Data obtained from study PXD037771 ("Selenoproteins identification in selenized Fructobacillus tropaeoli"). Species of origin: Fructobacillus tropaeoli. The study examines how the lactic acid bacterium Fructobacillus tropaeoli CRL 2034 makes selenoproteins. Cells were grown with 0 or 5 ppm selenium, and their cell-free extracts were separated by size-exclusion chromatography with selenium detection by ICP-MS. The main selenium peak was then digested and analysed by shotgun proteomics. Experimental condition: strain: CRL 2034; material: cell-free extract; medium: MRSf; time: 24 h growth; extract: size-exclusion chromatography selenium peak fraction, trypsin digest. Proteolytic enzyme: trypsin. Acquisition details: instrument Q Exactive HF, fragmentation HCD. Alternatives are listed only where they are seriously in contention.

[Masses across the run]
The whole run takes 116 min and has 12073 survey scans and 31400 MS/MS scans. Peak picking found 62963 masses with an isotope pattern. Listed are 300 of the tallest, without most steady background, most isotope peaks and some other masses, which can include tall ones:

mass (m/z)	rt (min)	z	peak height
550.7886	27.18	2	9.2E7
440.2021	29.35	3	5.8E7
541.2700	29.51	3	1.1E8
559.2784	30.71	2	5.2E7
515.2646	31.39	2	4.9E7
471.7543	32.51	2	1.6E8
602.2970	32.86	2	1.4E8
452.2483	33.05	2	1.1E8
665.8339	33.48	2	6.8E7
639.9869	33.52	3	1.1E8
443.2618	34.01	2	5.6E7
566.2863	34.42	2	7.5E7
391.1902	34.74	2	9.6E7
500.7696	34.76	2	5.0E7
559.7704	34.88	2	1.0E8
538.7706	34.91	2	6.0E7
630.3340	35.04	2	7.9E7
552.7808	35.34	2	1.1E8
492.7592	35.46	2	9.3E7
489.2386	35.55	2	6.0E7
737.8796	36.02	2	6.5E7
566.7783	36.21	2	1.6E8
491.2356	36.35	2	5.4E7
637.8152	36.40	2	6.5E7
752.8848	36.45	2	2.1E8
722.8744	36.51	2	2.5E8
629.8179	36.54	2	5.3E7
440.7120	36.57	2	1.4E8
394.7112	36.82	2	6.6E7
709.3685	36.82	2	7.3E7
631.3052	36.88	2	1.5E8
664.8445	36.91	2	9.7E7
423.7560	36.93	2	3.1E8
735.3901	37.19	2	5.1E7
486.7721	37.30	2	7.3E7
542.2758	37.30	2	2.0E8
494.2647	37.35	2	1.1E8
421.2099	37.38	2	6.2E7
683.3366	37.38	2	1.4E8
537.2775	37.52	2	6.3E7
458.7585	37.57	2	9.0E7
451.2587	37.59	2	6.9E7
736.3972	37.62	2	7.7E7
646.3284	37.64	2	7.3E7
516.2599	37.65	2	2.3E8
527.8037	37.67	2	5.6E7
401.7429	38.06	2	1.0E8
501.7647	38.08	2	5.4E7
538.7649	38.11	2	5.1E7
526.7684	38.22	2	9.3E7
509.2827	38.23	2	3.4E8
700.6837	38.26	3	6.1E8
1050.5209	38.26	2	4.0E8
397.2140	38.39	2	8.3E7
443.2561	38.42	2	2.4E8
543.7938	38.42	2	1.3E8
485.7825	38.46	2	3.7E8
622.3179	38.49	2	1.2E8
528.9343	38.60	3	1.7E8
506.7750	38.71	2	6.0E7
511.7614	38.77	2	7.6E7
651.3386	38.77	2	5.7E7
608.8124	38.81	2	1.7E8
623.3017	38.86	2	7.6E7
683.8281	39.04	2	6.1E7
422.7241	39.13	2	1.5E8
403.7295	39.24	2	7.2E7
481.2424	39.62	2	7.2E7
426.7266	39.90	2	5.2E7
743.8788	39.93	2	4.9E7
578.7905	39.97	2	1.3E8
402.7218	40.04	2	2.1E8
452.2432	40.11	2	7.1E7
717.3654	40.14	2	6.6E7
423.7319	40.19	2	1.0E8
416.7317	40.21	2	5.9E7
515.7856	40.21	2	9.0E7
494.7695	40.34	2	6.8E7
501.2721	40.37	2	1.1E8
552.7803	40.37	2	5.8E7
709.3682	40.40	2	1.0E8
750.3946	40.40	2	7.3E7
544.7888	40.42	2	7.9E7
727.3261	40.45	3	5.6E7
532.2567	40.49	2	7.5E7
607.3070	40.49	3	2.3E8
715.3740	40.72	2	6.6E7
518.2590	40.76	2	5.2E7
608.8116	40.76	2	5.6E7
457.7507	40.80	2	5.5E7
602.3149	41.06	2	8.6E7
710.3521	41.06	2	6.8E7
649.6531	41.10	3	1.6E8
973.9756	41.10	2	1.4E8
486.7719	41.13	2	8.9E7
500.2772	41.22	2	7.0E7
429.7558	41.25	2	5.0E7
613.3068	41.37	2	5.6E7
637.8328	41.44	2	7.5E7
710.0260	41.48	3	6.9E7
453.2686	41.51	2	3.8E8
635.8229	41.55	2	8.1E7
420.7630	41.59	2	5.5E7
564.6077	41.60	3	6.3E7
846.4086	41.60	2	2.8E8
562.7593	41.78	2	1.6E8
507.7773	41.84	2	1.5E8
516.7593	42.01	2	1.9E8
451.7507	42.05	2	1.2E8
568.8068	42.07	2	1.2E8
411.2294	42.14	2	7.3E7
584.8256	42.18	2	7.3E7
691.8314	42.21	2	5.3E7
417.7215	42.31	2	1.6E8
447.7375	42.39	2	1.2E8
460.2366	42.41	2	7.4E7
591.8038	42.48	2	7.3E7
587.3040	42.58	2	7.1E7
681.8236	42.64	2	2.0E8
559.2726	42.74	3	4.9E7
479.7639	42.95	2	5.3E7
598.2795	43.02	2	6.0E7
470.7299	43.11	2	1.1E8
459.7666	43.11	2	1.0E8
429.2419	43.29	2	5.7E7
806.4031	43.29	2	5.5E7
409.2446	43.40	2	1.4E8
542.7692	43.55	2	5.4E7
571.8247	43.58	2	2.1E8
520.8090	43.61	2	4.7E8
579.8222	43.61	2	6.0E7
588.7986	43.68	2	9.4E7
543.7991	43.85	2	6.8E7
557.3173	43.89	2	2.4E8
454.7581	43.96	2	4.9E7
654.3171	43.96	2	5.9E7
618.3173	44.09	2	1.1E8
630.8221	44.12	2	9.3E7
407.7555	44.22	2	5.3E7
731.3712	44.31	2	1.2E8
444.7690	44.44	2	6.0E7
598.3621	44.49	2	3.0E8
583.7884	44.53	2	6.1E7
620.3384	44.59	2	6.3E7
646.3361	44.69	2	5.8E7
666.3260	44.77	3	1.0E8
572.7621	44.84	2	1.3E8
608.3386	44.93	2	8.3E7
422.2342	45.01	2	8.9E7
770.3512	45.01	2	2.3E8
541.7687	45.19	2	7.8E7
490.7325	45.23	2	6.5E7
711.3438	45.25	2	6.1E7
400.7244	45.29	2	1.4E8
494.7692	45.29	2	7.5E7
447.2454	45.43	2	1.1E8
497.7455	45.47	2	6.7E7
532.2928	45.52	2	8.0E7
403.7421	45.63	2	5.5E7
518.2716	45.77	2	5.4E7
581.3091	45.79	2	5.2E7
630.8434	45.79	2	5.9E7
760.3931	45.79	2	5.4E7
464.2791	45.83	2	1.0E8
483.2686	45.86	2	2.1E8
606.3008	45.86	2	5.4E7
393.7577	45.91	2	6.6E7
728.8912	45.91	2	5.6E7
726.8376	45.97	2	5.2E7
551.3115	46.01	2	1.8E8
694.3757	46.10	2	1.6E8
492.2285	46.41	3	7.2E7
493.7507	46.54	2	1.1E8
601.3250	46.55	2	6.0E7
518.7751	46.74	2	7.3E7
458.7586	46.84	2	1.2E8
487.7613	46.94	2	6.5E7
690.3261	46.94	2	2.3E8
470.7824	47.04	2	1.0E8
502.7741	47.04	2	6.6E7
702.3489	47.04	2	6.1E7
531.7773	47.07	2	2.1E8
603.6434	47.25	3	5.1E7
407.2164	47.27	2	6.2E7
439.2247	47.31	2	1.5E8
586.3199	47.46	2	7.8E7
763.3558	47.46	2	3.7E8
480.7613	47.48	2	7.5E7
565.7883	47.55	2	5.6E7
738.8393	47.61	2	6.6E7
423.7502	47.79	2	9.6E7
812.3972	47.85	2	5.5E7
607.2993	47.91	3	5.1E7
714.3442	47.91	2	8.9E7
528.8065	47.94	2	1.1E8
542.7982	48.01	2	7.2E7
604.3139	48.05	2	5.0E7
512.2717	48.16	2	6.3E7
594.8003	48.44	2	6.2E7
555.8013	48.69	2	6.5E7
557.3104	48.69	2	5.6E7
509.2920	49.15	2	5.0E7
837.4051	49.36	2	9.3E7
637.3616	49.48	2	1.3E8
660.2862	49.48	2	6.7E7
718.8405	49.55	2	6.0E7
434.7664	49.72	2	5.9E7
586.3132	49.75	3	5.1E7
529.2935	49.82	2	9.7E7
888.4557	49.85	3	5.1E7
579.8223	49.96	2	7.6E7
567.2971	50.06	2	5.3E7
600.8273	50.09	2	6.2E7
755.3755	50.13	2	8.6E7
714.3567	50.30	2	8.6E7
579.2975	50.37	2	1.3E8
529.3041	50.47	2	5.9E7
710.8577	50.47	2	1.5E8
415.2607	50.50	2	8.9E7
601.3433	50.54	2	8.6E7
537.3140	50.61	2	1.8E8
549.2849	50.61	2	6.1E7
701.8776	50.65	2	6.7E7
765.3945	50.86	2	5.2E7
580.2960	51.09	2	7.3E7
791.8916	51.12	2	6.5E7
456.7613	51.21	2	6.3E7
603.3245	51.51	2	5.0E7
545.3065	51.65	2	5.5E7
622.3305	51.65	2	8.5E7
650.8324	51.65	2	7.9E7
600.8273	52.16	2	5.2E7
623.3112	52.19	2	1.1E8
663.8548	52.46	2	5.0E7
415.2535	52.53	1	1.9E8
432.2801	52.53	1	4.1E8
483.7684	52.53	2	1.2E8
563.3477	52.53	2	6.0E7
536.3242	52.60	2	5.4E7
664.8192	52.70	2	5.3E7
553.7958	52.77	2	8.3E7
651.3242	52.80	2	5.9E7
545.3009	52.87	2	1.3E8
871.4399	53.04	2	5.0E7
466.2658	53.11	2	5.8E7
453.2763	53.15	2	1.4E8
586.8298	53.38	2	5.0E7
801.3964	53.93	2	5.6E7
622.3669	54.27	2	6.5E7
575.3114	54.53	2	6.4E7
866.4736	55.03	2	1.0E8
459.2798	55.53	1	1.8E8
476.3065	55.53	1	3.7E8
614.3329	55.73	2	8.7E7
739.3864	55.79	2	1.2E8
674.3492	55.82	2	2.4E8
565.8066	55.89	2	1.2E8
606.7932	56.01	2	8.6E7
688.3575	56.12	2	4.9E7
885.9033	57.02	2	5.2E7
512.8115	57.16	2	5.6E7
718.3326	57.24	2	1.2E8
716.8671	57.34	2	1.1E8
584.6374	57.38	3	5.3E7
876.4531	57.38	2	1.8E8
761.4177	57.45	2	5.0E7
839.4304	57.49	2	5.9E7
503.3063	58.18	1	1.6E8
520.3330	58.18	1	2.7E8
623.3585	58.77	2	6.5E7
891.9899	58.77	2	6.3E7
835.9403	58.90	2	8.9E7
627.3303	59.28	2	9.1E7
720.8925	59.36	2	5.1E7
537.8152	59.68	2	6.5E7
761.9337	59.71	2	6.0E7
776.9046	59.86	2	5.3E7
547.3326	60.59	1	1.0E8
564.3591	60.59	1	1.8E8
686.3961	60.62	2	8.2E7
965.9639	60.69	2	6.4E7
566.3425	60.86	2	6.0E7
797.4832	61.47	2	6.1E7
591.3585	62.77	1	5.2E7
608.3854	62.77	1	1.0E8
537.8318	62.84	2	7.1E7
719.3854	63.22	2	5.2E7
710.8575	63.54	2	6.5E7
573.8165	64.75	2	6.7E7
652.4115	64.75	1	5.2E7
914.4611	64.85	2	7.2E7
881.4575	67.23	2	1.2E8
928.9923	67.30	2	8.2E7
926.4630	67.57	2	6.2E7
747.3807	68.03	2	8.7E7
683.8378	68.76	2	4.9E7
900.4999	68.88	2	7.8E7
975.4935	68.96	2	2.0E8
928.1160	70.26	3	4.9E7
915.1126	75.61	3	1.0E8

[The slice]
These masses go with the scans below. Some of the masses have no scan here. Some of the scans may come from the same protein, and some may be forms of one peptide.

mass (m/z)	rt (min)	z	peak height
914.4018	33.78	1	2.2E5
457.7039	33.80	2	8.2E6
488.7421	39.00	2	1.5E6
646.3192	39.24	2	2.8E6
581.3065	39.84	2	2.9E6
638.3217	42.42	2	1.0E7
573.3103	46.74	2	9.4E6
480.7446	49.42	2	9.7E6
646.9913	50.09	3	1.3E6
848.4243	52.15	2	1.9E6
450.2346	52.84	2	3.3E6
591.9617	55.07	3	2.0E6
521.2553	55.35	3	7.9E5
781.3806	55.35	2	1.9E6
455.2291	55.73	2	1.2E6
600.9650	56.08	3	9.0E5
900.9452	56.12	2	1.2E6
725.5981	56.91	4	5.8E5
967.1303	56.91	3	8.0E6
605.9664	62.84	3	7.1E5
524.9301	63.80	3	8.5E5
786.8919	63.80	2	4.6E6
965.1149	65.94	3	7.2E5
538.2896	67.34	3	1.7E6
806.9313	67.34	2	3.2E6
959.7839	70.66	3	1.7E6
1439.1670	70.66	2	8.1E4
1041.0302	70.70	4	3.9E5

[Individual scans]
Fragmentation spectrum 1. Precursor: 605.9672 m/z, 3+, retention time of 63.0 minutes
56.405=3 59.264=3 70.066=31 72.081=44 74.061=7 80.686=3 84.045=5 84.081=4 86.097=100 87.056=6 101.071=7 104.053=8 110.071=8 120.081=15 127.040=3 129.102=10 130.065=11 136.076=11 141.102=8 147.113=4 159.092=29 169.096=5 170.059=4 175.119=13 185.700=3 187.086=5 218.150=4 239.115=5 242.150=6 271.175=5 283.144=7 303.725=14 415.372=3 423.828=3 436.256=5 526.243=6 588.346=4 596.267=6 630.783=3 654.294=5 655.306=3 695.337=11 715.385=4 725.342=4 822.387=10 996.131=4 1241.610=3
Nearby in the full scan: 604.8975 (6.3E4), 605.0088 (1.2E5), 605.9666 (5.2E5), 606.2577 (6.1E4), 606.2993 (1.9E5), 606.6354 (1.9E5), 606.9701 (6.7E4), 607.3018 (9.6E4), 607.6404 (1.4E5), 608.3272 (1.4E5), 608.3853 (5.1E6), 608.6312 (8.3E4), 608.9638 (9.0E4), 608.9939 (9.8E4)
Peak labels: y1 +R (175.119); y4 +GMY (526.243); y5 +Q (654.294); y6 +A (725.342); y7 +P (822.387); b2 +TH (239.115); b5 +DLE (596.267); b6 +V (695.337); a1 (74.061); internal PA-CO (141.102); internal PA (169.096); P immonium (70.066); V immonium (72.081); E-H2O immonium (84.045); L/I immonium (86.097); Q immonium (101.071); M immonium (104.053); H immonium (110.071); Y immonium (136.076); W immonium (159.092)
Plausible peptides:
- THDLEVWLPAQGMYR, 99%

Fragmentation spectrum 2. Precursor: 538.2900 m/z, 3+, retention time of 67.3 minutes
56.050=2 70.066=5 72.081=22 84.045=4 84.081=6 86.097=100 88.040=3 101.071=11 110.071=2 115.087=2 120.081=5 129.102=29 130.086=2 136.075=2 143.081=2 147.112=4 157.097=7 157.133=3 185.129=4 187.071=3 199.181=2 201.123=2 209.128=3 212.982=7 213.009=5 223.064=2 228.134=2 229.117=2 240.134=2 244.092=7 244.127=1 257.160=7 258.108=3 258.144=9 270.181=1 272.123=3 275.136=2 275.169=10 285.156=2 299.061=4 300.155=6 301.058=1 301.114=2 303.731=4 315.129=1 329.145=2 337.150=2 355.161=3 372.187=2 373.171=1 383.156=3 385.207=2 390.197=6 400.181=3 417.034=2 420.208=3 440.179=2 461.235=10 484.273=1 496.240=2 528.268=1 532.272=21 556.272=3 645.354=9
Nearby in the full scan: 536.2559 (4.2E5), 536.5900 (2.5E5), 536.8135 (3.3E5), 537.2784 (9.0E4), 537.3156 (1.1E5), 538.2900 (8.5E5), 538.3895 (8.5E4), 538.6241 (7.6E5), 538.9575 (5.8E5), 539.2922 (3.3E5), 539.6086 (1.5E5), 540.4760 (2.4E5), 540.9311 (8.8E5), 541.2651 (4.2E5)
Peak labels: y1 +K (147.112); y2 +Q (275.169); y3 +D (390.197); y4 +A (461.235); y5 +A (532.272); y6 +L (645.354); b2 +GV (157.097); b3 +Q (285.156); b4 +D (400.181); b6 +GV (556.272); y1-NH3 (130.086); y2-NH3 (258.144); y3-H2O (372.187); y3-NH3 (373.171); b4-NH3 (383.156); b5-NH3 (440.179); a2 (129.102); a3 (257.160); internal AA-CO (115.087); internal AA (143.081); internal LA-CO (157.133); internal LA (185.129); internal AD (187.071); internal DL-CO (201.123); internal VQ (228.134); internal DL (229.117); internal QD (244.092); internal AAD (258.108); internal GVL (270.181); internal DGV (272.123); internal LAD (300.155); internal QDG (301.114); internal ADQ (315.129); internal DGVL (385.207); V immonium (72.081); Q-NH3 immonium (84.045); K-NH3 immonium (84.081); L/I immonium (86.097); D immonium (88.040); Q immonium (101.071)
Plausible peptides:
- GVQDGVLADLLAADQK, 99%

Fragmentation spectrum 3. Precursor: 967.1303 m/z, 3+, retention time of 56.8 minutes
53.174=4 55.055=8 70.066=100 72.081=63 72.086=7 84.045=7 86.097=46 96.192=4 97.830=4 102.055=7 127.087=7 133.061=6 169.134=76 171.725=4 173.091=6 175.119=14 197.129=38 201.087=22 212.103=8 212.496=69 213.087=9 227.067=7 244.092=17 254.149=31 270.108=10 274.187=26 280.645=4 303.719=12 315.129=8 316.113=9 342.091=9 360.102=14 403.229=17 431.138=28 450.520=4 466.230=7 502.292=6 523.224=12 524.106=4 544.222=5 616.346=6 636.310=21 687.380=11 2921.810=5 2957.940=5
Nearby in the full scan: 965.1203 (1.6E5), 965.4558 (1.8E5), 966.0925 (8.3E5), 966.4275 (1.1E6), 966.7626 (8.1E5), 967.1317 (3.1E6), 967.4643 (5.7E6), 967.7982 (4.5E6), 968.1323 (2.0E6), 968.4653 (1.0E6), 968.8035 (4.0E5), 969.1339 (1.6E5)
Peak labels: y1 +R (175.119); y2 +V (274.187); y3 +E (403.229); y4 +V (502.292); y5 +N (616.346); y6 +A (687.380); b2 +DQ (244.092); b3 +A (315.129); b5 +AH (523.224); b6 +L (636.310); b2-NH3 (227.067); internal VP-CO (169.134); internal AE-CO (173.091); internal VP (197.129); internal AE (201.087); internal PN (212.103); internal PD (213.087); internal PVG (254.149); internal GPD (270.108); internal AED (316.113); internal EDD-H2O (342.091); internal EDD (360.102); internal AEDD (431.138); internal PVGPD (466.230); P immonium (70.066); V immonium (72.081); E-H2O immonium (84.045); L/I immonium (86.097); E immonium (102.055)
Plausible peptides:
- DQAAHLPNIAEDDVPVGPDEEANVEVR, 90%

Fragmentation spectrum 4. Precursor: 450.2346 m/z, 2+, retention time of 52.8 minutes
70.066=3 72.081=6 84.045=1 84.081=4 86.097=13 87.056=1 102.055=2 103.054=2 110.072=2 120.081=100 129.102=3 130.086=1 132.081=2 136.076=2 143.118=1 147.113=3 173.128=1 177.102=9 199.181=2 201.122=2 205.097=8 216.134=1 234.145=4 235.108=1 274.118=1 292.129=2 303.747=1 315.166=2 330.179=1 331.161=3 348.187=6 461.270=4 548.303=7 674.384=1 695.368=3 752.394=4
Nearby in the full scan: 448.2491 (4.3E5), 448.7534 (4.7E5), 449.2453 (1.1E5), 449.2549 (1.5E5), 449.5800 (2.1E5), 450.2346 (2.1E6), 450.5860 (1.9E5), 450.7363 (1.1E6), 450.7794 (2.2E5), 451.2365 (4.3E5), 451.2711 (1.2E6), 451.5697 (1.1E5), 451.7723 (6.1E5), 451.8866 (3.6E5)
Peak labels: y1 +K (147.113); y2 +S (234.145); y3 +N (348.187); y4 +L (461.270); y5 +S (548.303); y6 +F (695.368); y7 +G (752.394); b2 +FG (205.097); y1-H2O (129.102); y1-NH3 (130.086); y2-H2O (216.134); y3-H2O (330.179); y3-NH3 (331.161); a2 (177.102); internal SL-CO (173.128); internal SL (201.122); internal FS (235.108); internal GFS-H2O (274.118); internal GFS (292.129); internal SLN (315.166); K-NH3 immonium (84.081); L/I immonium (86.097); N immonium (87.056); F immonium (120.081)
Plausible peptides:
- FGFSLNSK, 99%

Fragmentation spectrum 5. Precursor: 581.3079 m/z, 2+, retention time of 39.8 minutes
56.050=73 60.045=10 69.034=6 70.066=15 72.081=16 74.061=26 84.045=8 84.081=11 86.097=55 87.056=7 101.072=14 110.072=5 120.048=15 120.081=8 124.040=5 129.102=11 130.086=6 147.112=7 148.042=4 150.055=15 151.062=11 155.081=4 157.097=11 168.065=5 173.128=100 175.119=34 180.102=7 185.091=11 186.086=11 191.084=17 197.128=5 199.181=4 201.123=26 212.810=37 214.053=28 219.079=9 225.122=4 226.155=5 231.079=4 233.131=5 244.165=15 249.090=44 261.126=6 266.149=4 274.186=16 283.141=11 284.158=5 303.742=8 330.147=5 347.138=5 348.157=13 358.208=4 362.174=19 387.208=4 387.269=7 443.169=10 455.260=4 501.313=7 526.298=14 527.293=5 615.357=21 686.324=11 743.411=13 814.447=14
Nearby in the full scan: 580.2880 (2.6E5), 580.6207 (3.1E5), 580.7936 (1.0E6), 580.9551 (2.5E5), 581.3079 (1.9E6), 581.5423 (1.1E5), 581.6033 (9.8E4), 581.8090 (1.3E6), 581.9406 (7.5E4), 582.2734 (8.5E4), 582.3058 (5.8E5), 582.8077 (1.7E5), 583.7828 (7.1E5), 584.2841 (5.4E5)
Peak labels: y1 +R (175.119); y2 +V (274.186); y3 +L (387.269); y4 +N (501.313); y5 +N (615.357); y6 +Q (743.411); y7 +A (814.447); b2 +SL (201.123); b3 +M(ox) (348.157); b3-CH4SO (284.158); b3-H2O (330.147); a1 (60.045); a2 (173.128); internal M(ox)AQ (347.138); V immonium (72.081); Q-NH3 immonium (84.045); L/I immonium (86.097); N immonium (87.056); Q immonium (101.072)
Plausible peptides:
- SLM(ox)AQNNLVR, 99%

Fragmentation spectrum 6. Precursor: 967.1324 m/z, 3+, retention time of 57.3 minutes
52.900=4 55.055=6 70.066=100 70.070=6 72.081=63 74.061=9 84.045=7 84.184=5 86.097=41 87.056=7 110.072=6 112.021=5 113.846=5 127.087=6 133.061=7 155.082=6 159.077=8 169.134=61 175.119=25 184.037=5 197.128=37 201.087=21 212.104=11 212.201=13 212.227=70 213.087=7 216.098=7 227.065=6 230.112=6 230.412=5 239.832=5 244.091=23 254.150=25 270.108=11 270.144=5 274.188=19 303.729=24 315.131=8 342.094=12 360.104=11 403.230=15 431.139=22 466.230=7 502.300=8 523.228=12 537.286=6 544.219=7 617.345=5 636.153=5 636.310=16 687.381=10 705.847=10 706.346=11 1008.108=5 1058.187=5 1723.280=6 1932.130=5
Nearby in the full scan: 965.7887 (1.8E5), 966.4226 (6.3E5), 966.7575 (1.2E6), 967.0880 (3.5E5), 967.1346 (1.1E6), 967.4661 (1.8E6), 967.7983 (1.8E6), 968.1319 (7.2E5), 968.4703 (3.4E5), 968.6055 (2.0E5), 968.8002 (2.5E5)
Same precursor as scan 3 and at about the same time. Shared peaks include that scan's b3, b5, b6, y1, y2, y3, y4 and y6.
Peak labels: y1 +R (175.119); y2 +V (274.188); y3 +E (403.230); y4 +V (502.300); y6 +AN (687.381); y13²⁺ (705.847); b2 +DQ (244.091); b3 +A (315.131); b5 +AH (523.228); b6 +L (636.310); b2-NH3 (227.065); a2 (216.098); internal GP-CO (127.087); internal GP (155.082); internal VP-CO (169.134); internal VP (197.128); internal AE (201.087); internal PN (212.104); internal PD (213.087); internal PVG (254.150); internal GPD (270.108); internal EDD-H2O (342.094); internal EDD (360.104); internal AEDD (431.139); internal PVGPD (466.230); P immonium (70.066); V immonium (72.081); E-H2O immonium (84.045); L/I immonium (86.097); N immonium (87.056); H immonium (110.072); y13²⁺ isotope (706.346)
Plausible peptides:
- DQAAHLPNIAEDDVPVGPDEEANVEVR, 90%

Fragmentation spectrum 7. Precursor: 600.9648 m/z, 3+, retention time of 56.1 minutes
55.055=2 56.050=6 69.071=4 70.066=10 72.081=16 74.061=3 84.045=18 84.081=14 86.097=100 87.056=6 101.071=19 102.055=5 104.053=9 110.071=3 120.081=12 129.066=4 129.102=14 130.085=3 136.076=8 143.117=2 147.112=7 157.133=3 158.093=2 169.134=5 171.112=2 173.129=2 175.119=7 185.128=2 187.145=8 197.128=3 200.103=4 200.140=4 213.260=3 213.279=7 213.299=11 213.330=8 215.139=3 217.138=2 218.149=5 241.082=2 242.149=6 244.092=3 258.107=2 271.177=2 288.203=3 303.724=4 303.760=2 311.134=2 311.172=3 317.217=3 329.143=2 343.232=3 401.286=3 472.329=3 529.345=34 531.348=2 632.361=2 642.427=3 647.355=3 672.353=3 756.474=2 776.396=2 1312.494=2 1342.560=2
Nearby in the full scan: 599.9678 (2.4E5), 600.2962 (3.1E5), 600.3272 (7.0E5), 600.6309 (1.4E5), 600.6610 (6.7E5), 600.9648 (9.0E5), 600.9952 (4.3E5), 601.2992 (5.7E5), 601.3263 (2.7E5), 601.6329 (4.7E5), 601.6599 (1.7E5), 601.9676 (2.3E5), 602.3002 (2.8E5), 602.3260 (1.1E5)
Peak labels: y1 +K (147.112); y1²⁺ (74.061); y2 +A (218.149); y3 +V (317.217); y6 +MQA (647.355); y7 +E (776.396); y1-H2O (129.102); y1-NH3 (130.085); y2-H2O (200.140); a1 (84.045); internal AVA (242.149); V immonium (72.081); K-NH3 immonium (84.081); L/I immonium (86.097); Q immonium (101.071); E immonium (102.055); M immonium (104.053)
Plausible peptides:
- (pyro)-QKEDASAAIQEMQAVAK, 90%
Another precursor seems to contribute: KTLEEAQAGDNIGALLR [z=3] - y1 (175.119); y2 (288.203); b3 (343.232); y3 (401.286); y5 (529.345); y6 (642.427); b6 (672.353); y7 (756.474)

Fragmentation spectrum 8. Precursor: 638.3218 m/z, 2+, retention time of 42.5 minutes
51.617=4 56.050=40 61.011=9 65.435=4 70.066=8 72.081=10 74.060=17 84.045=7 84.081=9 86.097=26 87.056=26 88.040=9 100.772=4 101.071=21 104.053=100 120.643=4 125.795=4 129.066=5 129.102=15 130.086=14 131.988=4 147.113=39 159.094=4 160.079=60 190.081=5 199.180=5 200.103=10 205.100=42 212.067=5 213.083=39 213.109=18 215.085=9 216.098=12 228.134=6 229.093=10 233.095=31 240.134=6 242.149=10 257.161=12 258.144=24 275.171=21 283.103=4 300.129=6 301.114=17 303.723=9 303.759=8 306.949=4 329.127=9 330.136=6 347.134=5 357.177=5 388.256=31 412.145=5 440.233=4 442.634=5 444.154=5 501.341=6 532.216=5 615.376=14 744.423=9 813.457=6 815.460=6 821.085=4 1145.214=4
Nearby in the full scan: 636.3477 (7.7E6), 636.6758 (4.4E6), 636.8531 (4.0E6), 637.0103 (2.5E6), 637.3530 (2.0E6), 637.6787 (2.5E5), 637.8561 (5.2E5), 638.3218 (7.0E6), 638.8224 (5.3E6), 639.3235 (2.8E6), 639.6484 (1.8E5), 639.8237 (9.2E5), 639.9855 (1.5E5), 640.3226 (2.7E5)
Peak labels: y1 +K (147.113); y2 +Q (275.171); y3 +L (388.256); y4 +I (501.341); y5 +N (615.376); y6 +E (744.423); y7 +A (815.460); b2 +MT (233.095); b3 +N (347.134); b5 +NA (532.216); y1-H2O (129.102); y1-NH3 (130.086); y2-H2O (257.161); y2-NH3 (258.144); b2-H2O (215.085); b3-H2O (329.127); b4-NH3 (444.154); a2 (205.100); internal TN (216.098); internal NI (228.134); internal NN (229.093); internal LQ (242.149); internal NNA (300.129); internal ENI (357.177); T immonium (74.060); E-H2O immonium (84.045); K-NH3 immonium (84.081); L/I immonium (86.097); N immonium (87.056); Q immonium (101.071); M immonium (104.053)
Plausible peptides:
- MTNNAENILQK, 99%

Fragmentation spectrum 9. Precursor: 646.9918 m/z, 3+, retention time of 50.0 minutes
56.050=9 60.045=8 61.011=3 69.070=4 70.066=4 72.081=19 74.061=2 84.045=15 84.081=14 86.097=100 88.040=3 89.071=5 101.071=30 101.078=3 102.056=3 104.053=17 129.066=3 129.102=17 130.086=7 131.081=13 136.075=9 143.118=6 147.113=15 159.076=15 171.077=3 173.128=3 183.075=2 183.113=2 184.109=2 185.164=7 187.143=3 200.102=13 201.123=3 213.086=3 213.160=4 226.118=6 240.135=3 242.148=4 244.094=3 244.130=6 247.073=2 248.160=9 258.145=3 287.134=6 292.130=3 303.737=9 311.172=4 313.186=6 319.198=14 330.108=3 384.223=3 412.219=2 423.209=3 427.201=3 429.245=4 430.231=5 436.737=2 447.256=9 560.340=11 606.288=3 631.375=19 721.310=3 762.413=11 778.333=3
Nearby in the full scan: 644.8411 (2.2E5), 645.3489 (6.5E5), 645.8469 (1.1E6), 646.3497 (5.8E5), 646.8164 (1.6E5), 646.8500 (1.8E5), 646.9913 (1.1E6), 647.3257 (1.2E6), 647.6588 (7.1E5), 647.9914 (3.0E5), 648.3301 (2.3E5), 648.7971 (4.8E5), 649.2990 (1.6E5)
Peak labels: y1 +K (147.113); y1²⁺ (74.061); y2 +T (248.160); y3 +A (319.198); y4 +Q (447.256); y5 +L (560.340); y6 +A (631.375); y7 +M (762.413); b2 +DK (244.130); b5 +YQA (606.288); b6 +D (721.310); b7 +G (778.333); y1-H2O (129.102); y1-NH3 (130.086); y4-H2O (429.245); y4-NH3 (430.231); y8-H2O²⁺ (436.737); b2-H2O (226.118); a1 (88.040); internal SA-CO (131.081); internal SA (159.076); internal IS-CO (173.128); internal IS-H2O (183.113); internal QA (200.102); internal IS (201.123); internal GIS-H2O (240.135); internal LQ (242.148); internal ADG (244.094); internal GIS (258.145); internal SAQ (287.134); internal YQ (292.130); internal ALQ (313.186); internal ALQA (384.223); S immonium (60.045); Q-NH3 immonium (84.045); K-NH3 immonium (84.081); L/I immonium (86.097); Q immonium (101.071); M immonium (104.053); Y immonium (136.075)
Plausible peptides:
- DKYQADGISAQMALQATK, 99%

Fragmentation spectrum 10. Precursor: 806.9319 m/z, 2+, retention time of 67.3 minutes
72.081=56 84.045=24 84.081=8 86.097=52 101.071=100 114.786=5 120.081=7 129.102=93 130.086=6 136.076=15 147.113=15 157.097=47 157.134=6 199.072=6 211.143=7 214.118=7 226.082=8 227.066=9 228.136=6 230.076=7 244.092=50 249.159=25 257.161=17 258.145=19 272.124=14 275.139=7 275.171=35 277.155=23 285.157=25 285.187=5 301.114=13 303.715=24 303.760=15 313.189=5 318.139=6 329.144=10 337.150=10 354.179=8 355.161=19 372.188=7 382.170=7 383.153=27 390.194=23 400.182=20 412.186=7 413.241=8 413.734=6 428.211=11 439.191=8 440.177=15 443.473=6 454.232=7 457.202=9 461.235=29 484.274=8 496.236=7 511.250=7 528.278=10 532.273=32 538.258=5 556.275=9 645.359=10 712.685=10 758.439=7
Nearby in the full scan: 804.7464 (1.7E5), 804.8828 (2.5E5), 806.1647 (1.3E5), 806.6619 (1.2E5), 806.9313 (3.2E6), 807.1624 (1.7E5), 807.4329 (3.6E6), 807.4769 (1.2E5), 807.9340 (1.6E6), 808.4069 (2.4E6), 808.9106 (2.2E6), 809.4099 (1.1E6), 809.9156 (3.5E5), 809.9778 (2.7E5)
Same neutral mass as scan 2, in a different charge state and at about the same time. The peaks in common include scan 2's b4, b6, y1, y2, y3, y4, y5 and y6.
Peak labels: y1 +K (147.113); y2 +Q (275.171); y3 +D (390.194); y4 +A (461.235); y5 +A (532.273); y6 +L (645.359); y7 +L (758.439); b2 +GV (157.097); b3 +Q (285.157); b4 +D (400.182); b5 +G (457.202); b6 +V (556.275); y1-NH3 (130.086); y2-NH3 (258.145); y3-H2O (372.188); b4-H2O (382.170); b4-NH3 (383.153); b5-H2O (439.191); b5-NH3 (440.177); b6-H2O (538.258); a2 (129.102); a3 (257.161); a6 (528.278); internal VQ (228.136); internal QD (244.092); internal DGV (272.124); internal QDG (301.114); internal LADL (413.241); V immonium (72.081); Q-NH3 immonium (84.045); K-NH3 immonium (84.081); L/I immonium (86.097); Q immonium (101.071)
Plausible peptides:
- GVQDGVLADLLAADQK, 99%

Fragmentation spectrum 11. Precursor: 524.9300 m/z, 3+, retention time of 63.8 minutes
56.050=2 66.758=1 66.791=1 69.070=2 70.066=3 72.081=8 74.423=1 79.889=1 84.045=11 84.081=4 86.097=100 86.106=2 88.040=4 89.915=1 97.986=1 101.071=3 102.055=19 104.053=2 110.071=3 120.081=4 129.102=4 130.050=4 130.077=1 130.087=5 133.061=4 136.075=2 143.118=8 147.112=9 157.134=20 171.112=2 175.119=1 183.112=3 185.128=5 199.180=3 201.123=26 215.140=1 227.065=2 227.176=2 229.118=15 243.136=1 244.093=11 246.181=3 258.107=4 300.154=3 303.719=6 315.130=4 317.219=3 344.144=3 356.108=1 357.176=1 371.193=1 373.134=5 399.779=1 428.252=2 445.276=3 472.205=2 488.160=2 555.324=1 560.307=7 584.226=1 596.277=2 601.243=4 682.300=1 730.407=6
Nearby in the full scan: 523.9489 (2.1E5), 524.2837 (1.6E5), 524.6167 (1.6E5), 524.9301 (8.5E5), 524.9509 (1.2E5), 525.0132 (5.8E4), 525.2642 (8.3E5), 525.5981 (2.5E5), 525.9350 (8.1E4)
Peak labels: y1 +K (147.112); y2 +V (246.181); y3 +A (317.219); y4 +Q (445.276); y5 +D (560.307); y7 +GL (730.407); b2 +DL (229.118); b3 +D (344.144); b4 +Q (472.205); b5 +E (601.243); y1-H2O (129.102); y1-NH3 (130.087); y4-NH3 (428.252); a1 (88.040); a2 (201.123); internal GL-CO (143.118); internal GL (171.112); internal EL-CO (215.140); internal EL (243.136); internal DQ (244.093); internal QE (258.107); internal LEG (300.154); internal DQA (315.130); internal LDQ (357.176); internal QEL (371.193); internal DQE (373.134); V immonium (72.081); E-H2O immonium (84.045); K-NH3 immonium (84.081); L/I immonium (86.097); Q immonium (101.071); E immonium (102.055)
Plausible peptides:
- DLDQELEGLDQAVK, 99%

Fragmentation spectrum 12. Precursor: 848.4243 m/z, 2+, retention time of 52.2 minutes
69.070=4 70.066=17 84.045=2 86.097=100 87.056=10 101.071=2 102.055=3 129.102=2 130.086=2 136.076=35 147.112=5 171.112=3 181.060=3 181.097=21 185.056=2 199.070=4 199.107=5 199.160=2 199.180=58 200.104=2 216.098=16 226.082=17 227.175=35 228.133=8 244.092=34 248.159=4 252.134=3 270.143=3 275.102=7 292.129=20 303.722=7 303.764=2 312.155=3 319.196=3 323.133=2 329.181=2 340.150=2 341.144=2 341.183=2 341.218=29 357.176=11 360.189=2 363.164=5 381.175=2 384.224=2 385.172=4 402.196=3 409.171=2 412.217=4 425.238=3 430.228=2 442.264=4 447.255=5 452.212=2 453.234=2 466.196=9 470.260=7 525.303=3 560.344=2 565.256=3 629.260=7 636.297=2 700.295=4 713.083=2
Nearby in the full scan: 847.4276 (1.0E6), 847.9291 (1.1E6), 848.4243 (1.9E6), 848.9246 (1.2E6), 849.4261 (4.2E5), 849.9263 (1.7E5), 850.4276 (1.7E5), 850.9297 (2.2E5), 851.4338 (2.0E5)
Against scan 9, the neutral mass is about 243.12 Da lighter. Shared peaks include that scan's y1, y2, y3, y4 and y5. Moved by the same mass: scan 9's b5 to 363.164 (b3 here).
Peak labels: y1 +K (147.112); y2 +T (248.159); y3 +A (319.196); y4 +Q (447.255); y5 +L (560.344); b2 +YQ (292.129); b3 +A (363.164); y1-H2O (129.102); y1-NH3 (130.086); y4-NH3 (430.228); b2-NH3 (275.102); internal ADG (244.092); internal GISA (329.181); internal ADGI (357.176); internal ALQA (384.224); Q-NH3 immonium (84.045); L/I immonium (86.097); Q immonium (101.071); Y immonium (136.076)
Plausible peptides:
- YQADGISAQMALQATK, 90%

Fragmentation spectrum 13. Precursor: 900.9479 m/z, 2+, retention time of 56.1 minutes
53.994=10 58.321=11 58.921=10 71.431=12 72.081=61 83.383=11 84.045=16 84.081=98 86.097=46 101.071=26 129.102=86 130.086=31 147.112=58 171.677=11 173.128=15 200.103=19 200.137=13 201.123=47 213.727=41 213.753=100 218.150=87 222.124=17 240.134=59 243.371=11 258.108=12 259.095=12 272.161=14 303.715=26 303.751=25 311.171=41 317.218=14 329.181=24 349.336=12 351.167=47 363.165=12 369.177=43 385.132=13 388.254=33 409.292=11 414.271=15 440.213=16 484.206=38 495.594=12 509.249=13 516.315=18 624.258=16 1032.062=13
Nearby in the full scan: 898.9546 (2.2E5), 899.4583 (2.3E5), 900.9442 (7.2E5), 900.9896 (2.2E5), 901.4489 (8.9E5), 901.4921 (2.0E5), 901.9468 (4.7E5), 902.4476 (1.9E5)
Same neutral mass as scan 7, at another charge and at about the same time. Shared peaks include scan 7's y1, y2 and y3.
Peak labels: y1 +K (147.112); y2 +A (218.150); y3 +V (317.218); y4 +A (388.254); y5 +Q (516.315); b2 +(pyro)-QK (240.134); b3 +E (369.177); b4 +D (484.206); y1-H2O (129.102); y1-NH3 (130.086); y2-NH3 (201.123); b2-H2O (222.124); b3-H2O (351.167); b6-H2O (624.258); b9-H2O²⁺ (440.213); a1 (84.045); internal QA (200.103); internal QE (258.108); V immonium (72.081); K-NH3 immonium (84.081); L/I immonium (86.097); Q immonium (101.071)
Plausible peptides:
- (pyro)-QKEDASAAIQEMQAVAK, 99%

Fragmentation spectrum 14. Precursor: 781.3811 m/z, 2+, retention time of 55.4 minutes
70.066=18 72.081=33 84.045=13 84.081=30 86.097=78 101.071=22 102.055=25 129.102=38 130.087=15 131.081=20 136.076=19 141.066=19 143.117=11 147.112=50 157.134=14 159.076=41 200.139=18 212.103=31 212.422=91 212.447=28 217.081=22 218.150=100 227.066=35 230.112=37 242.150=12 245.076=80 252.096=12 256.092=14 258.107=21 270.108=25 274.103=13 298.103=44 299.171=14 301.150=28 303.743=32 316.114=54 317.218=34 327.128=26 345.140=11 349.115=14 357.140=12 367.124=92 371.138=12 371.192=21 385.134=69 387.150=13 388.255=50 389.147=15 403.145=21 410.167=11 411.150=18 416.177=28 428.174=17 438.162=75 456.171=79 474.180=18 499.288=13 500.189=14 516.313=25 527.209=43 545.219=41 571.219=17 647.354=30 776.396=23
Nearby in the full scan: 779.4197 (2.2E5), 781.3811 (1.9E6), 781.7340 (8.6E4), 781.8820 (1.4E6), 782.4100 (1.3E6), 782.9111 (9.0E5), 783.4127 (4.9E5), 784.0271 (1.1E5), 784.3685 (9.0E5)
Against scan 7, the neutral mass is about 239.12 Da lighter. Recurring here: that scan's y1, y2, y3, y6 and y7.
Peak labels: y1 +K (147.112); y2 +A (218.150); y3 +V (317.218); y4 +A (388.255); y5 +Q (516.313); y6 +M (647.354); y7 +E (776.396); b2 +ED (245.076); b3 +A (316.114); b4 +S (403.145); b5 +A (474.180); b6 +A (545.219); y1-H2O (129.102); y1-NH3 (130.087); y2-H2O (200.139); y5-NH3 (499.288); b2-H2O (227.066); b3-H2O (298.103); b4-H2O (385.134); b5-H2O (456.171); b6-H2O (527.209); a1 (102.055); a2 (217.081); internal AS-CO (131.081); internal AS-H2O (141.066); internal AS (159.076); internal ASA-H2O (212.103); internal ASA (230.112); internal IQ (242.150); internal DAS-H2O (256.092); internal QE (258.107); internal DAS (274.103); internal QAV (299.171); internal ASAA (301.150); internal DASA (345.140); internal QEM-H2O (371.138); internal IQE (371.192); internal QEM (389.147); V immonium (72.081); E-H2O immonium (84.045); K-NH3 immonium (84.081); L/I immonium (86.097); Q immonium (101.071)
Plausible peptides:
- EDASAAIQEMQAVAK, 99%

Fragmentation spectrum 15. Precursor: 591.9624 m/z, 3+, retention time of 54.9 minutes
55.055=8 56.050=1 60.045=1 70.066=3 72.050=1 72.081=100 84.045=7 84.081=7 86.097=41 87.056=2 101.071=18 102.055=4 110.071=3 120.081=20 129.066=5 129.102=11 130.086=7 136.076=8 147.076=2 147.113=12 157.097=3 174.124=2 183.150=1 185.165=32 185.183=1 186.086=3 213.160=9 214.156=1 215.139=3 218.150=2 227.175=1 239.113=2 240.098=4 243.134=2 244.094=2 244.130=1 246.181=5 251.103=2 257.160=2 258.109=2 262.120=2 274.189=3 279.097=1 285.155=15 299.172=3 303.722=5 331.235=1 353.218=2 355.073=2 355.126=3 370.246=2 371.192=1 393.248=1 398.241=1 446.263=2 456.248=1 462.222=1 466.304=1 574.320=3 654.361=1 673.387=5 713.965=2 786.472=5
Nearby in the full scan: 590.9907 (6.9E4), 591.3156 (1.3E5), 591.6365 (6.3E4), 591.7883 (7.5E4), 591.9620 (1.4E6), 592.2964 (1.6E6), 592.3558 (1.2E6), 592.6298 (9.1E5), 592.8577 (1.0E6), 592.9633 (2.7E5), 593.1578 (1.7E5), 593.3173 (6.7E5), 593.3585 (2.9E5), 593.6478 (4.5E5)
Peak labels: y1 +K (147.113); y2 +V (246.181); y3 +F (393.248); y5 +FN (654.361); y7²⁺ +KE (456.248); b2 +VL (213.160); y1-H2O (129.102); y1-NH3 (130.086); a2 (185.165); internal LE-CO (215.139); internal EQ-H2O (240.098); internal LE (243.134); internal QD (244.094); internal DK (244.130); internal DY-CO (251.103); internal EQ (258.109); internal FN (262.120); internal DY (279.097); internal LEQ (371.192); V immonium (72.081); E-H2O immonium (84.045); K-NH3 immonium (84.081); L/I immonium (86.097); N immonium (87.056); Q immonium (101.071); E immonium (102.055); F immonium (120.081); Y immonium (136.076)
Plausible peptides:
- VLEQDYDKEFNFVK, 90%
Another precursor seems to contribute: VGQILVQDLAK [z=2] - b2 (157.097); y2 (218.150); b3 (285.155); y3 (331.235); b4 (398.241); y4 (446.263); y5 (574.320); y6 (673.387); y7 (786.472)

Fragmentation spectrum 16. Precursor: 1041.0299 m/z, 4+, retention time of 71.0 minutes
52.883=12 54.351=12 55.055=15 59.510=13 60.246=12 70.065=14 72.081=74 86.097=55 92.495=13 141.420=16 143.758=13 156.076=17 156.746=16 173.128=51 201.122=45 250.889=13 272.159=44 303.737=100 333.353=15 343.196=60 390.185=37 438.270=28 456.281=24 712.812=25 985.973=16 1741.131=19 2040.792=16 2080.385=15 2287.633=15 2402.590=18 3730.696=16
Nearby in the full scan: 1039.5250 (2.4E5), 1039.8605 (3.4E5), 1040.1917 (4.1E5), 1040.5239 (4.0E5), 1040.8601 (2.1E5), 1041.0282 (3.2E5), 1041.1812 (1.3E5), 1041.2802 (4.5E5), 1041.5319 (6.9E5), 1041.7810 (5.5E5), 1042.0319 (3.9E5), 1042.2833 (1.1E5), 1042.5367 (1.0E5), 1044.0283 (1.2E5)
Peak labels: y1 +H (156.076); y3 +PH (390.185); b2 +TV (201.122); b3 +A (272.159); b4 +A (343.196); b5 +I (456.281); b5-H2O (438.270); a2 (173.128); P immonium (70.065); V immonium (72.081); L/I immonium (86.097)
Plausible peptides:
- TVAAILENYQNEDGTVTVPEVLRPYLGGQETLQATPHH, 60%

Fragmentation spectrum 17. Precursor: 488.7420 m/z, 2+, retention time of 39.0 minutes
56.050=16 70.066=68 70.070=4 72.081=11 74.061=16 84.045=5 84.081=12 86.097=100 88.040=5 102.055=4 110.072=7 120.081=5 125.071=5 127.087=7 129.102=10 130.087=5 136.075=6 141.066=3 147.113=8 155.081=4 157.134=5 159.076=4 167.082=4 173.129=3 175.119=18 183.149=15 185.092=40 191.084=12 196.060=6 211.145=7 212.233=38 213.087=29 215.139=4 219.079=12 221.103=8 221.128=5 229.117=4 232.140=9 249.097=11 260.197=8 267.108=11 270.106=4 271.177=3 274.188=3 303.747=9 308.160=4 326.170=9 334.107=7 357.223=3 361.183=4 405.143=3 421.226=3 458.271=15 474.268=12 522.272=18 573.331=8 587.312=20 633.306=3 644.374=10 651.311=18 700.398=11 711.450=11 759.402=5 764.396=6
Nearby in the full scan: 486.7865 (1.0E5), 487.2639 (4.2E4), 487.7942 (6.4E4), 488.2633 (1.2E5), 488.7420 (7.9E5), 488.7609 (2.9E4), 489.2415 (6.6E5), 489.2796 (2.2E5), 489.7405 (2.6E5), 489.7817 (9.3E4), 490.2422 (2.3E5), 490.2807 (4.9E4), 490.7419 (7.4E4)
Peak labels: y1 +R (175.119); y2 +V (274.188); y3 +M(ox) (421.226); y4 +T (522.272); y5 +E (651.311); y6 +L (764.396); b2 +DP (213.087); b3 +L (326.170); y3-CH4SO (357.223); y4-CH4SO (458.271); y5-CH4SO (587.312); y5-H2O (633.306); y6-CH4SO (700.398); b3-H2O (308.160); a1 (88.040); a2 (185.092); internal PL-CO (183.149); internal PL (211.145); P immonium (70.066); V immonium (72.081); T immonium (74.061); E-H2O immonium (84.045); L/I immonium (86.097); E immonium (102.055)
Plausible peptides:
- DPLETM(ox)VR, 99%
Another precursor seems to contribute: M(ox)ADAVIEGR [z=2] - b2 (219.079); y2 (232.140); b3 (334.107); y3 (361.183); b4 (405.143); y4 (474.268); y5 (573.331); y6 (644.374); y7 (759.402)

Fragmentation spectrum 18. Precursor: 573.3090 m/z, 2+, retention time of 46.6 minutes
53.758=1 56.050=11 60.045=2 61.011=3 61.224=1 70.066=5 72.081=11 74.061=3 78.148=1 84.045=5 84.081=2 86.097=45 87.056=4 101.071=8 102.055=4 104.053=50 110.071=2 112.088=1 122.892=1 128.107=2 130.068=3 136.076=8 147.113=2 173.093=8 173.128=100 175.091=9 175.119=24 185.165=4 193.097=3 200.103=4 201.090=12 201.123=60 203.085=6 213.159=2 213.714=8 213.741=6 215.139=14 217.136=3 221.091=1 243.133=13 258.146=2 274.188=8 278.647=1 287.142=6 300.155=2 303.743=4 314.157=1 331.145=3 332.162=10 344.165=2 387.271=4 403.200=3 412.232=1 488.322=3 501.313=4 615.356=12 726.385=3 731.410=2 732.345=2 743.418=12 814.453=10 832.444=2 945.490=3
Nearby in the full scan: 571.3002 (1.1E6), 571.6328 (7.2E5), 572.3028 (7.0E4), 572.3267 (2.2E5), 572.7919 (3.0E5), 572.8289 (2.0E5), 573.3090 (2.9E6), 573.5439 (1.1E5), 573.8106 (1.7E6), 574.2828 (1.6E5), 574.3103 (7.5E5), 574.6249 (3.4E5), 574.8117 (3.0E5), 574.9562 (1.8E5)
Against scan 5, this peptide measures about 16.00 Da lighter. The peaks in common include that scan's b2, y1, y2, y3, y4, y5, y6 and y7. Shifted by that mass: that scan's b3 to 332.162.
Peak labels: y1 +R (175.119); y2 +V (274.188); y3 +L (387.271); y4 +N (501.313); y5 +N (615.356); y6 +Q (743.418); y7 +A (814.453); y8 +M (945.490); b2 +SL (201.123); b3 +M (332.162); b4 +A (403.200); y6-NH3 (726.385); a1 (60.045); a2 (173.128); internal MA-CO (175.091); internal LV-CO (185.165); internal AQ (200.103); internal MA (203.085); internal LV (213.159); internal MAQ (331.145); V immonium (72.081); Q-NH3 immonium (84.045); L/I immonium (86.097); N immonium (87.056); Q immonium (101.071); M immonium (104.053); R-NH3 immonium (112.088)
Plausible peptides:
- SLMAQNNLVR, 99%

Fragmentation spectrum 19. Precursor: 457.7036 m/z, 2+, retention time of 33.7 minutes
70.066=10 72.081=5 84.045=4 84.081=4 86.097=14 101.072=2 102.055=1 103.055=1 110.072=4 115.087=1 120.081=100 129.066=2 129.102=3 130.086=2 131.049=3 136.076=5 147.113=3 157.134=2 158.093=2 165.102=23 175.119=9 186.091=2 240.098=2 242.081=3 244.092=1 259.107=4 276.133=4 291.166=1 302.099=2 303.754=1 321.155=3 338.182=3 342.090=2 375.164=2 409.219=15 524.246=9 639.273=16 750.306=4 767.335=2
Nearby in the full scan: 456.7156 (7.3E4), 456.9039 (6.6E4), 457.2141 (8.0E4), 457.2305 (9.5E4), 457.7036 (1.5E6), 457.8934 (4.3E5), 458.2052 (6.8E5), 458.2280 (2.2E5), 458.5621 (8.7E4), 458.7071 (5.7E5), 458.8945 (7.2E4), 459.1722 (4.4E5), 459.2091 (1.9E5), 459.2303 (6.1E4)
Peak labels: y1 +R (175.119); y2 +Y (338.182); y3 +A (409.219); y4 +D (524.246); y5 +D (639.273); y6 +Q (767.335); b2 +FQ (276.133); y1-NH3 (158.093); y2-NH3 (321.155); y6-NH3 (750.306); y6-H2O²⁺ (375.164); b2-NH3 (259.107); internal QD (244.092); internal DDA (302.099); Q-NH3 immonium (84.045); Q immonium (101.072); F immonium (120.081); Y immonium (136.076)
Plausible peptides:
- FQDDAYR, 99%

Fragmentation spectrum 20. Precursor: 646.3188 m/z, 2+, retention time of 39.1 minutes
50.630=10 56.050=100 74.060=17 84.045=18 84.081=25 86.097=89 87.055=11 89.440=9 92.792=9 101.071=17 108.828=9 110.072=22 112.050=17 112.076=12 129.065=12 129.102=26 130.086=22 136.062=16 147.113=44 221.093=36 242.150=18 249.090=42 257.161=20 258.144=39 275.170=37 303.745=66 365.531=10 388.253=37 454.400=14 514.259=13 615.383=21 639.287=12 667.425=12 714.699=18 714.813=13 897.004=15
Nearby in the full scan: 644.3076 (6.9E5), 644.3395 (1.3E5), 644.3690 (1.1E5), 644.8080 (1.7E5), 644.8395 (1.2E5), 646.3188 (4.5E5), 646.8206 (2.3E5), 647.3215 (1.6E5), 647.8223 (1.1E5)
Against scan 8, the neutral mass is about 15.99 Da heavier. Shared peaks include scan 8's y1, y2, y3 and y5. Moved by the same mass: scan 8's b2 to 249.090.
Peak labels: y1 +K (147.113); y2 +Q (275.170); y3 +L (388.253); y5 +NI (615.383); b2 +M(ox)T (249.090); y1-H2O (129.102); y1-NH3 (130.086); y2-H2O (257.161); y2-NH3 (258.144); a2 (221.093); internal LQ (242.150); T immonium (74.060); E-H2O immonium (84.045); K-NH3 immonium (84.081); L/I immonium (86.097); N immonium (87.055); Q immonium (101.071)
Plausible peptides:
- M(ox)TNNAENILQK, 99%

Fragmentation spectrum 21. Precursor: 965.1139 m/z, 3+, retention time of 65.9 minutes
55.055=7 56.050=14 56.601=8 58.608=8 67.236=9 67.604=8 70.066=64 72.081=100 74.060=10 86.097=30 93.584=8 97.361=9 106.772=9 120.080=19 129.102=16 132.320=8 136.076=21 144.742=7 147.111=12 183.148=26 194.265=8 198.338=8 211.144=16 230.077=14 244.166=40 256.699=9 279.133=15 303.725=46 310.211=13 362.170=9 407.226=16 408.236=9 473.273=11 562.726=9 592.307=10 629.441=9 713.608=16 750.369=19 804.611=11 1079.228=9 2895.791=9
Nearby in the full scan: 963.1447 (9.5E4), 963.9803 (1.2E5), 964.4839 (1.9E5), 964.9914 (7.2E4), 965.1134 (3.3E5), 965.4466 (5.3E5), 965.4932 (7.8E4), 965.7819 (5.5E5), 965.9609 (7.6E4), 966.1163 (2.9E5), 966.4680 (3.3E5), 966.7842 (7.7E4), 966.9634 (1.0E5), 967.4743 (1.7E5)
Peak labels: y1 +K (147.111); y1²⁺ (74.060); y2 +P (244.166); y3 +Y (407.226); y5 +GQ (592.307); y7 +GT (750.369); y1-H2O (129.102); internal PI-CO (183.148); internal PI (211.144); internal ND (230.077); internal PIV (310.211); P immonium (70.066); V immonium (72.081); L/I immonium (86.097); F immonium (120.080); Y immonium (136.076)
Plausible peptides:
- EEGYTEMITPIVVNDSAM(ox)FGTGQYPK, 40%
- EEGYTEM(ox)ITPIVVNDSAMFGTGQYPK, 20%
The site of the modification is ambiguous.

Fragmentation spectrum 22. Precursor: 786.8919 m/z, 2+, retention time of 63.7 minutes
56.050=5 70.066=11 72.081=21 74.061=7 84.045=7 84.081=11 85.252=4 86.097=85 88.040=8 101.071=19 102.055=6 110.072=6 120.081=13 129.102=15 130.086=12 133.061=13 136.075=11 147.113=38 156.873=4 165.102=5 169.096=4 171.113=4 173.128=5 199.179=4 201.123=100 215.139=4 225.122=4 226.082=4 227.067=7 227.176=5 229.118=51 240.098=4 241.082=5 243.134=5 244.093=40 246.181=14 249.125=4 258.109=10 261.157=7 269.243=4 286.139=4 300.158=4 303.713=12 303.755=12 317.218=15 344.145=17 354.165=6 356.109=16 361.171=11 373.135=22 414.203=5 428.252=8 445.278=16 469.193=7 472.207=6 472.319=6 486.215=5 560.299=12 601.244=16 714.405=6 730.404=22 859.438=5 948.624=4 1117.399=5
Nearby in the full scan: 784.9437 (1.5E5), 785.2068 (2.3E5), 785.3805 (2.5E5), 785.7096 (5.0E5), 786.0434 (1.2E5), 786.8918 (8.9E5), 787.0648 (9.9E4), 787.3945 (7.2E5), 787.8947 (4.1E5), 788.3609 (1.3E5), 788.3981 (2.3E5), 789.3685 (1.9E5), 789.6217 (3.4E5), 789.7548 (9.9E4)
Same neutral mass as scan 11, in a different charge state and at about the same time. Recurring here: that scan's b4, b5, y1, y2, y3, y4, y5 and y7.
Peak labels: y1 +K (147.113); y2 +V (246.181); y3 +A (317.218); y4 +Q (445.278); y5 +D (560.299); y7 +GL (730.404); b2 +DL (229.118); b3 +D (344.145); b4 +Q (472.207); b5 +E (601.244); y1-H2O (129.102); y1-NH3 (130.086); y4-NH3 (428.252); a1 (88.040); a2 (201.123); internal GL (171.113); internal EL-CO (215.139); internal EL-H2O (225.122); internal QE-H2O (240.098); internal EL (243.134); internal DQ (244.093); internal QE (258.109); internal GLD (286.139); internal DQE (373.135); internal LDQE (486.215); V immonium (72.081); E-H2O immonium (84.045); K-NH3 immonium (84.081); L/I immonium (86.097); Q immonium (101.071); E immonium (102.055)
Plausible peptides:
- DLDQELEGLDQAVK, 99%

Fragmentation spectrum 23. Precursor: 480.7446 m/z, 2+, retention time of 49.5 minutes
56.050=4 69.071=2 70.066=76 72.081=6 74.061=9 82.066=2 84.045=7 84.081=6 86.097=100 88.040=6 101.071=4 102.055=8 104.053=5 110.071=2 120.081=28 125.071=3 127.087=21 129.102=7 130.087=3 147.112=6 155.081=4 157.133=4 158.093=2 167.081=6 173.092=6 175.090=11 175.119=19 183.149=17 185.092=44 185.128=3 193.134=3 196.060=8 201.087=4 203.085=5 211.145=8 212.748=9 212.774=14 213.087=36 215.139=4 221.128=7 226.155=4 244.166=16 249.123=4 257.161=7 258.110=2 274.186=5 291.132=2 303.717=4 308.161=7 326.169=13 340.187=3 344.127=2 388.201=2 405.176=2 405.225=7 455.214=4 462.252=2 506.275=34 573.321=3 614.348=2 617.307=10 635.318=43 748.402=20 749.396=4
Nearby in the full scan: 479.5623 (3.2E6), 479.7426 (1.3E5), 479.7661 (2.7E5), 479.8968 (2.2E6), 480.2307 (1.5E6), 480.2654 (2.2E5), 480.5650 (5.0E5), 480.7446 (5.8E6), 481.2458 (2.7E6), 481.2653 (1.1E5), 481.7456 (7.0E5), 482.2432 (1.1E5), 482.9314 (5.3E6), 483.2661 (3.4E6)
Relative to scan 17, this peptide measures about 15.99 Da lighter. Recurring here: scan 17's b2, b3, y1 and y2. Shifted by that mass: that scan's y3 to 405.225, y4 to 506.275, y5 to 635.318, y6 to 748.402.
Peak labels: y1 +R (175.119); y2 +V (274.186); y3 +M (405.225); y4 +T (506.275); y5 +E (635.318); y6 +L (748.402); b2 +DP (213.087); b3 +L (326.169); b4 +E (455.214); y1-NH3 (158.093); y2-NH3 (257.161); y3-NH3 (388.201); y5-H2O (617.307); b3-H2O (308.161); a1 (88.040); a2 (185.092); internal PL-CO (183.149); internal PL (211.145); internal PLE (340.187); P immonium (70.066); V immonium (72.081); T immonium (74.061); E-H2O immonium (84.045); L/I immonium (86.097); E immonium (102.055); M immonium (104.053)
Plausible peptides:
- DPLETMVR, 99%

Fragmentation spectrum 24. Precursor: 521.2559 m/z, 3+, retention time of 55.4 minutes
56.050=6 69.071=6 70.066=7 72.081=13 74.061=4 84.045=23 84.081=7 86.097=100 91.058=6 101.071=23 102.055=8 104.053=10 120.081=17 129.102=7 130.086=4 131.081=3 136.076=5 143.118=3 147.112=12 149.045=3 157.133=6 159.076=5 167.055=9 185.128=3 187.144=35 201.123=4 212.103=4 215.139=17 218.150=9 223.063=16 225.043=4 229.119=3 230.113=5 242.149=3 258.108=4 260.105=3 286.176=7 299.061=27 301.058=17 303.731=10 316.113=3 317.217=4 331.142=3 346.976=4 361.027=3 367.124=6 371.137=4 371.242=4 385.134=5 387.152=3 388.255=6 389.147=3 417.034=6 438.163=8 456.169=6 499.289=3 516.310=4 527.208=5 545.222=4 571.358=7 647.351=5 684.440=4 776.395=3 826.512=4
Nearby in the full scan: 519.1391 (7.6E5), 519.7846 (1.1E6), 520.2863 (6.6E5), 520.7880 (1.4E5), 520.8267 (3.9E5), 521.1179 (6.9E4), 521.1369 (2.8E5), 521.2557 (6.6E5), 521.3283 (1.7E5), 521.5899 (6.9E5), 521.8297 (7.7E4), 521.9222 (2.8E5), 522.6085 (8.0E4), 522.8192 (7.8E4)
The same neutral mass as scan 14, in a different charge state and at about the same time. The peaks in common include that scan's b6, y1, y2, y3, y4, y5, y6 and y7.
Peak labels: y1 +K (147.112); y1²⁺ (74.061); y2 +A (218.150); y3 +V (317.217); y4 +A (388.255); y5 +Q (516.310); y6 +M (647.351); y7 +E (776.395); b3 +EDA (316.113); b6 +SAA (545.222); y1-H2O (129.102); y1-NH3 (130.086); y2-NH3 (201.123); y5-NH3 (499.289); b4-H2O (385.134); b5-H2O (456.169); b6-H2O (527.208); a1 (102.055); internal ASA-H2O (212.103); internal ASA (230.113); internal AVA (242.149); internal MQA (331.142); internal QEM-H2O (371.137); internal QEM (389.147); V immonium (72.081); E-H2O immonium (84.045); K-NH3 immonium (84.081); L/I immonium (86.097); Q immonium (101.071); M immonium (104.053)
Plausible peptides:
- EDASAAIQEMQAVAK, 99%
Another precursor seems to contribute: TLAALTVPVR [z=2] - b2 (215.139); b3 (286.176); y3 (371.242); y5 (571.358); y6 (684.440); y8 (826.512)

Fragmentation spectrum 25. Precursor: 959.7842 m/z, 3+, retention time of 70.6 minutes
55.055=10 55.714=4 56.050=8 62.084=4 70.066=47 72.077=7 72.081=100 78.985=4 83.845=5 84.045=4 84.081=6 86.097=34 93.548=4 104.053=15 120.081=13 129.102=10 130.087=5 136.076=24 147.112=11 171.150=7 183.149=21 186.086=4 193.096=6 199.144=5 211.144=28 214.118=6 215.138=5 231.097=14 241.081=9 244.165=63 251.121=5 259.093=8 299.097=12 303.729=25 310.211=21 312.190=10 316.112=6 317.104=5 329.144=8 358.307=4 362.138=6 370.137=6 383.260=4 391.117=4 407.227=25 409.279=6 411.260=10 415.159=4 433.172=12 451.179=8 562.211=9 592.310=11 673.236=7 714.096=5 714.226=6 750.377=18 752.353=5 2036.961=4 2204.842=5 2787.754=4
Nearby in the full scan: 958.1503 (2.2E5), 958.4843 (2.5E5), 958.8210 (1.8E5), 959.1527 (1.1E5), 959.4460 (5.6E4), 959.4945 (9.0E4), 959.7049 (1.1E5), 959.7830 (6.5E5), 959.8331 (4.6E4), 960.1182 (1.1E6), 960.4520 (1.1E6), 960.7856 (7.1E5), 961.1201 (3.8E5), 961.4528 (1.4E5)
Peak labels: y1 +K (147.112); y2 +P (244.165); y3 +Y (407.227); y5 +GQ (592.310); y7 +GT (750.377); b2 +EE (259.093); b3 +G (316.112); y1-H2O (129.102); y1-NH3 (130.087); b2-H2O (241.081); b5-H2O (562.211); a2 (231.097); internal VV-CO (171.150); internal PI-CO (183.149); internal GQ (186.086); internal VV (199.144); internal PI (211.144); internal VN (214.118); internal IT (215.138); internal PIV (310.211); internal ITP (312.190); internal VND (329.144); internal TEM (362.138); internal PIVV (409.279); internal TPIV (411.260); internal EGYT (451.179); P immonium (70.066); V immonium (72.081); E-H2O immonium (84.045); K-NH3 immonium (84.081); L/I immonium (86.097); M immonium (104.053); F immonium (120.081); Y immonium (136.076)
Plausible peptides:
- EEGYTEMITPIVVNDSAMFGTGQYPK, 90%

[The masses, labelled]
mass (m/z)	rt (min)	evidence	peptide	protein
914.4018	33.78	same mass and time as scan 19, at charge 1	FQDDAYR	serS
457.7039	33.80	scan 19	FQDDAYR	serS
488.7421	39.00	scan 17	DPLETM(ox)VR	Integral membrane protein (A0A3F3H0M9)
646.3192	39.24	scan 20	M(ox)TNNAENILQK	serS
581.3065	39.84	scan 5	SLM(ox)AQNNLVR	Integral membrane protein (A0A3F3H0M9)
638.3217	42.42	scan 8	MTNNAENILQK	serS
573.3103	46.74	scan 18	SLMAQNNLVR	Integral membrane protein (A0A3F3H0M9)
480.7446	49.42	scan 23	DPLETMVR	Integral membrane protein (A0A3F3H0M9)
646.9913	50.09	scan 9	DKYQADGISAQMALQATK	Integral membrane protein (A0A3F3H0M9)
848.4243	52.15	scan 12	YQADGISAQMALQATK	Integral membrane protein (A0A3F3H0M9)
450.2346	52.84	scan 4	FGFSLNSK	Integral membrane protein (A0A3F3H0M9)
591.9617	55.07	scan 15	VLEQDYDKEFNFVK	Integral membrane protein (A0A3F3H0M9)
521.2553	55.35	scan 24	EDASAAIQEMQAVAK	serS
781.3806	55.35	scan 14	EDASAAIQEMQAVAK	serS
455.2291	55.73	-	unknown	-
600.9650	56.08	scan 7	(pyro)-QKEDASAAIQEMQAVAK	serS
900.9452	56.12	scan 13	(pyro)-QKEDASAAIQEMQAVAK	serS
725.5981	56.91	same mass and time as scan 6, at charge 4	DQAAHLPNIAEDDVPVGPDEEANVEVR	serS
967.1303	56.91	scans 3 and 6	DQAAHLPNIAEDDVPVGPDEEANVEVR	serS
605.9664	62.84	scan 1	THDLEVWLPAQGMYR	serS
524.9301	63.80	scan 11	DLDQELEGLDQAVK	serS
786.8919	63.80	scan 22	DLDQELEGLDQAVK	serS
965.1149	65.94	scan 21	EEGYTEMITPIVVNDSAM(ox)FGTGQYPK (only a guess)	serS, if the peptide is right
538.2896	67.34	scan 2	GVQDGVLADLLAADQK	serS
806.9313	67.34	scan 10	GVQDGVLADLLAADQK	serS
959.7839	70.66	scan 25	EEGYTEMITPIVVNDSAMFGTGQYPK	serS
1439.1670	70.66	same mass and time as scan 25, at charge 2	EEGYTEMITPIVVNDSAMFGTGQYPK	serS
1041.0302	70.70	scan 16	TVAAILENYQNEDGTVTVPEVLRPYLGGQETLQATPHH (uncertain)	serS, if the peptide is right

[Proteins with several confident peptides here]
- Scans 1, 2, 3, 6, 7, 8, 10, 11, 13, 14, 19, 20, 22, 24 and 25: 9 peptides of Serine--tRNA ligase (serS, A0A3F3H1T6). These scans cover residues 22-37, 65-81, 85-125, 196-228, 310-320 and 342-356 of its 436 residues. Scans 16 and 21 may belong here too.
- Scans 4, 5, 9, 12, 15, 17, 18 and 23: 6 peptides of Integral membrane protein (FTRO_0031460, A0A3F3H0M9). These scans cover residues 5-14, 84-115, 121-128 and 131-138 of its 224 residues.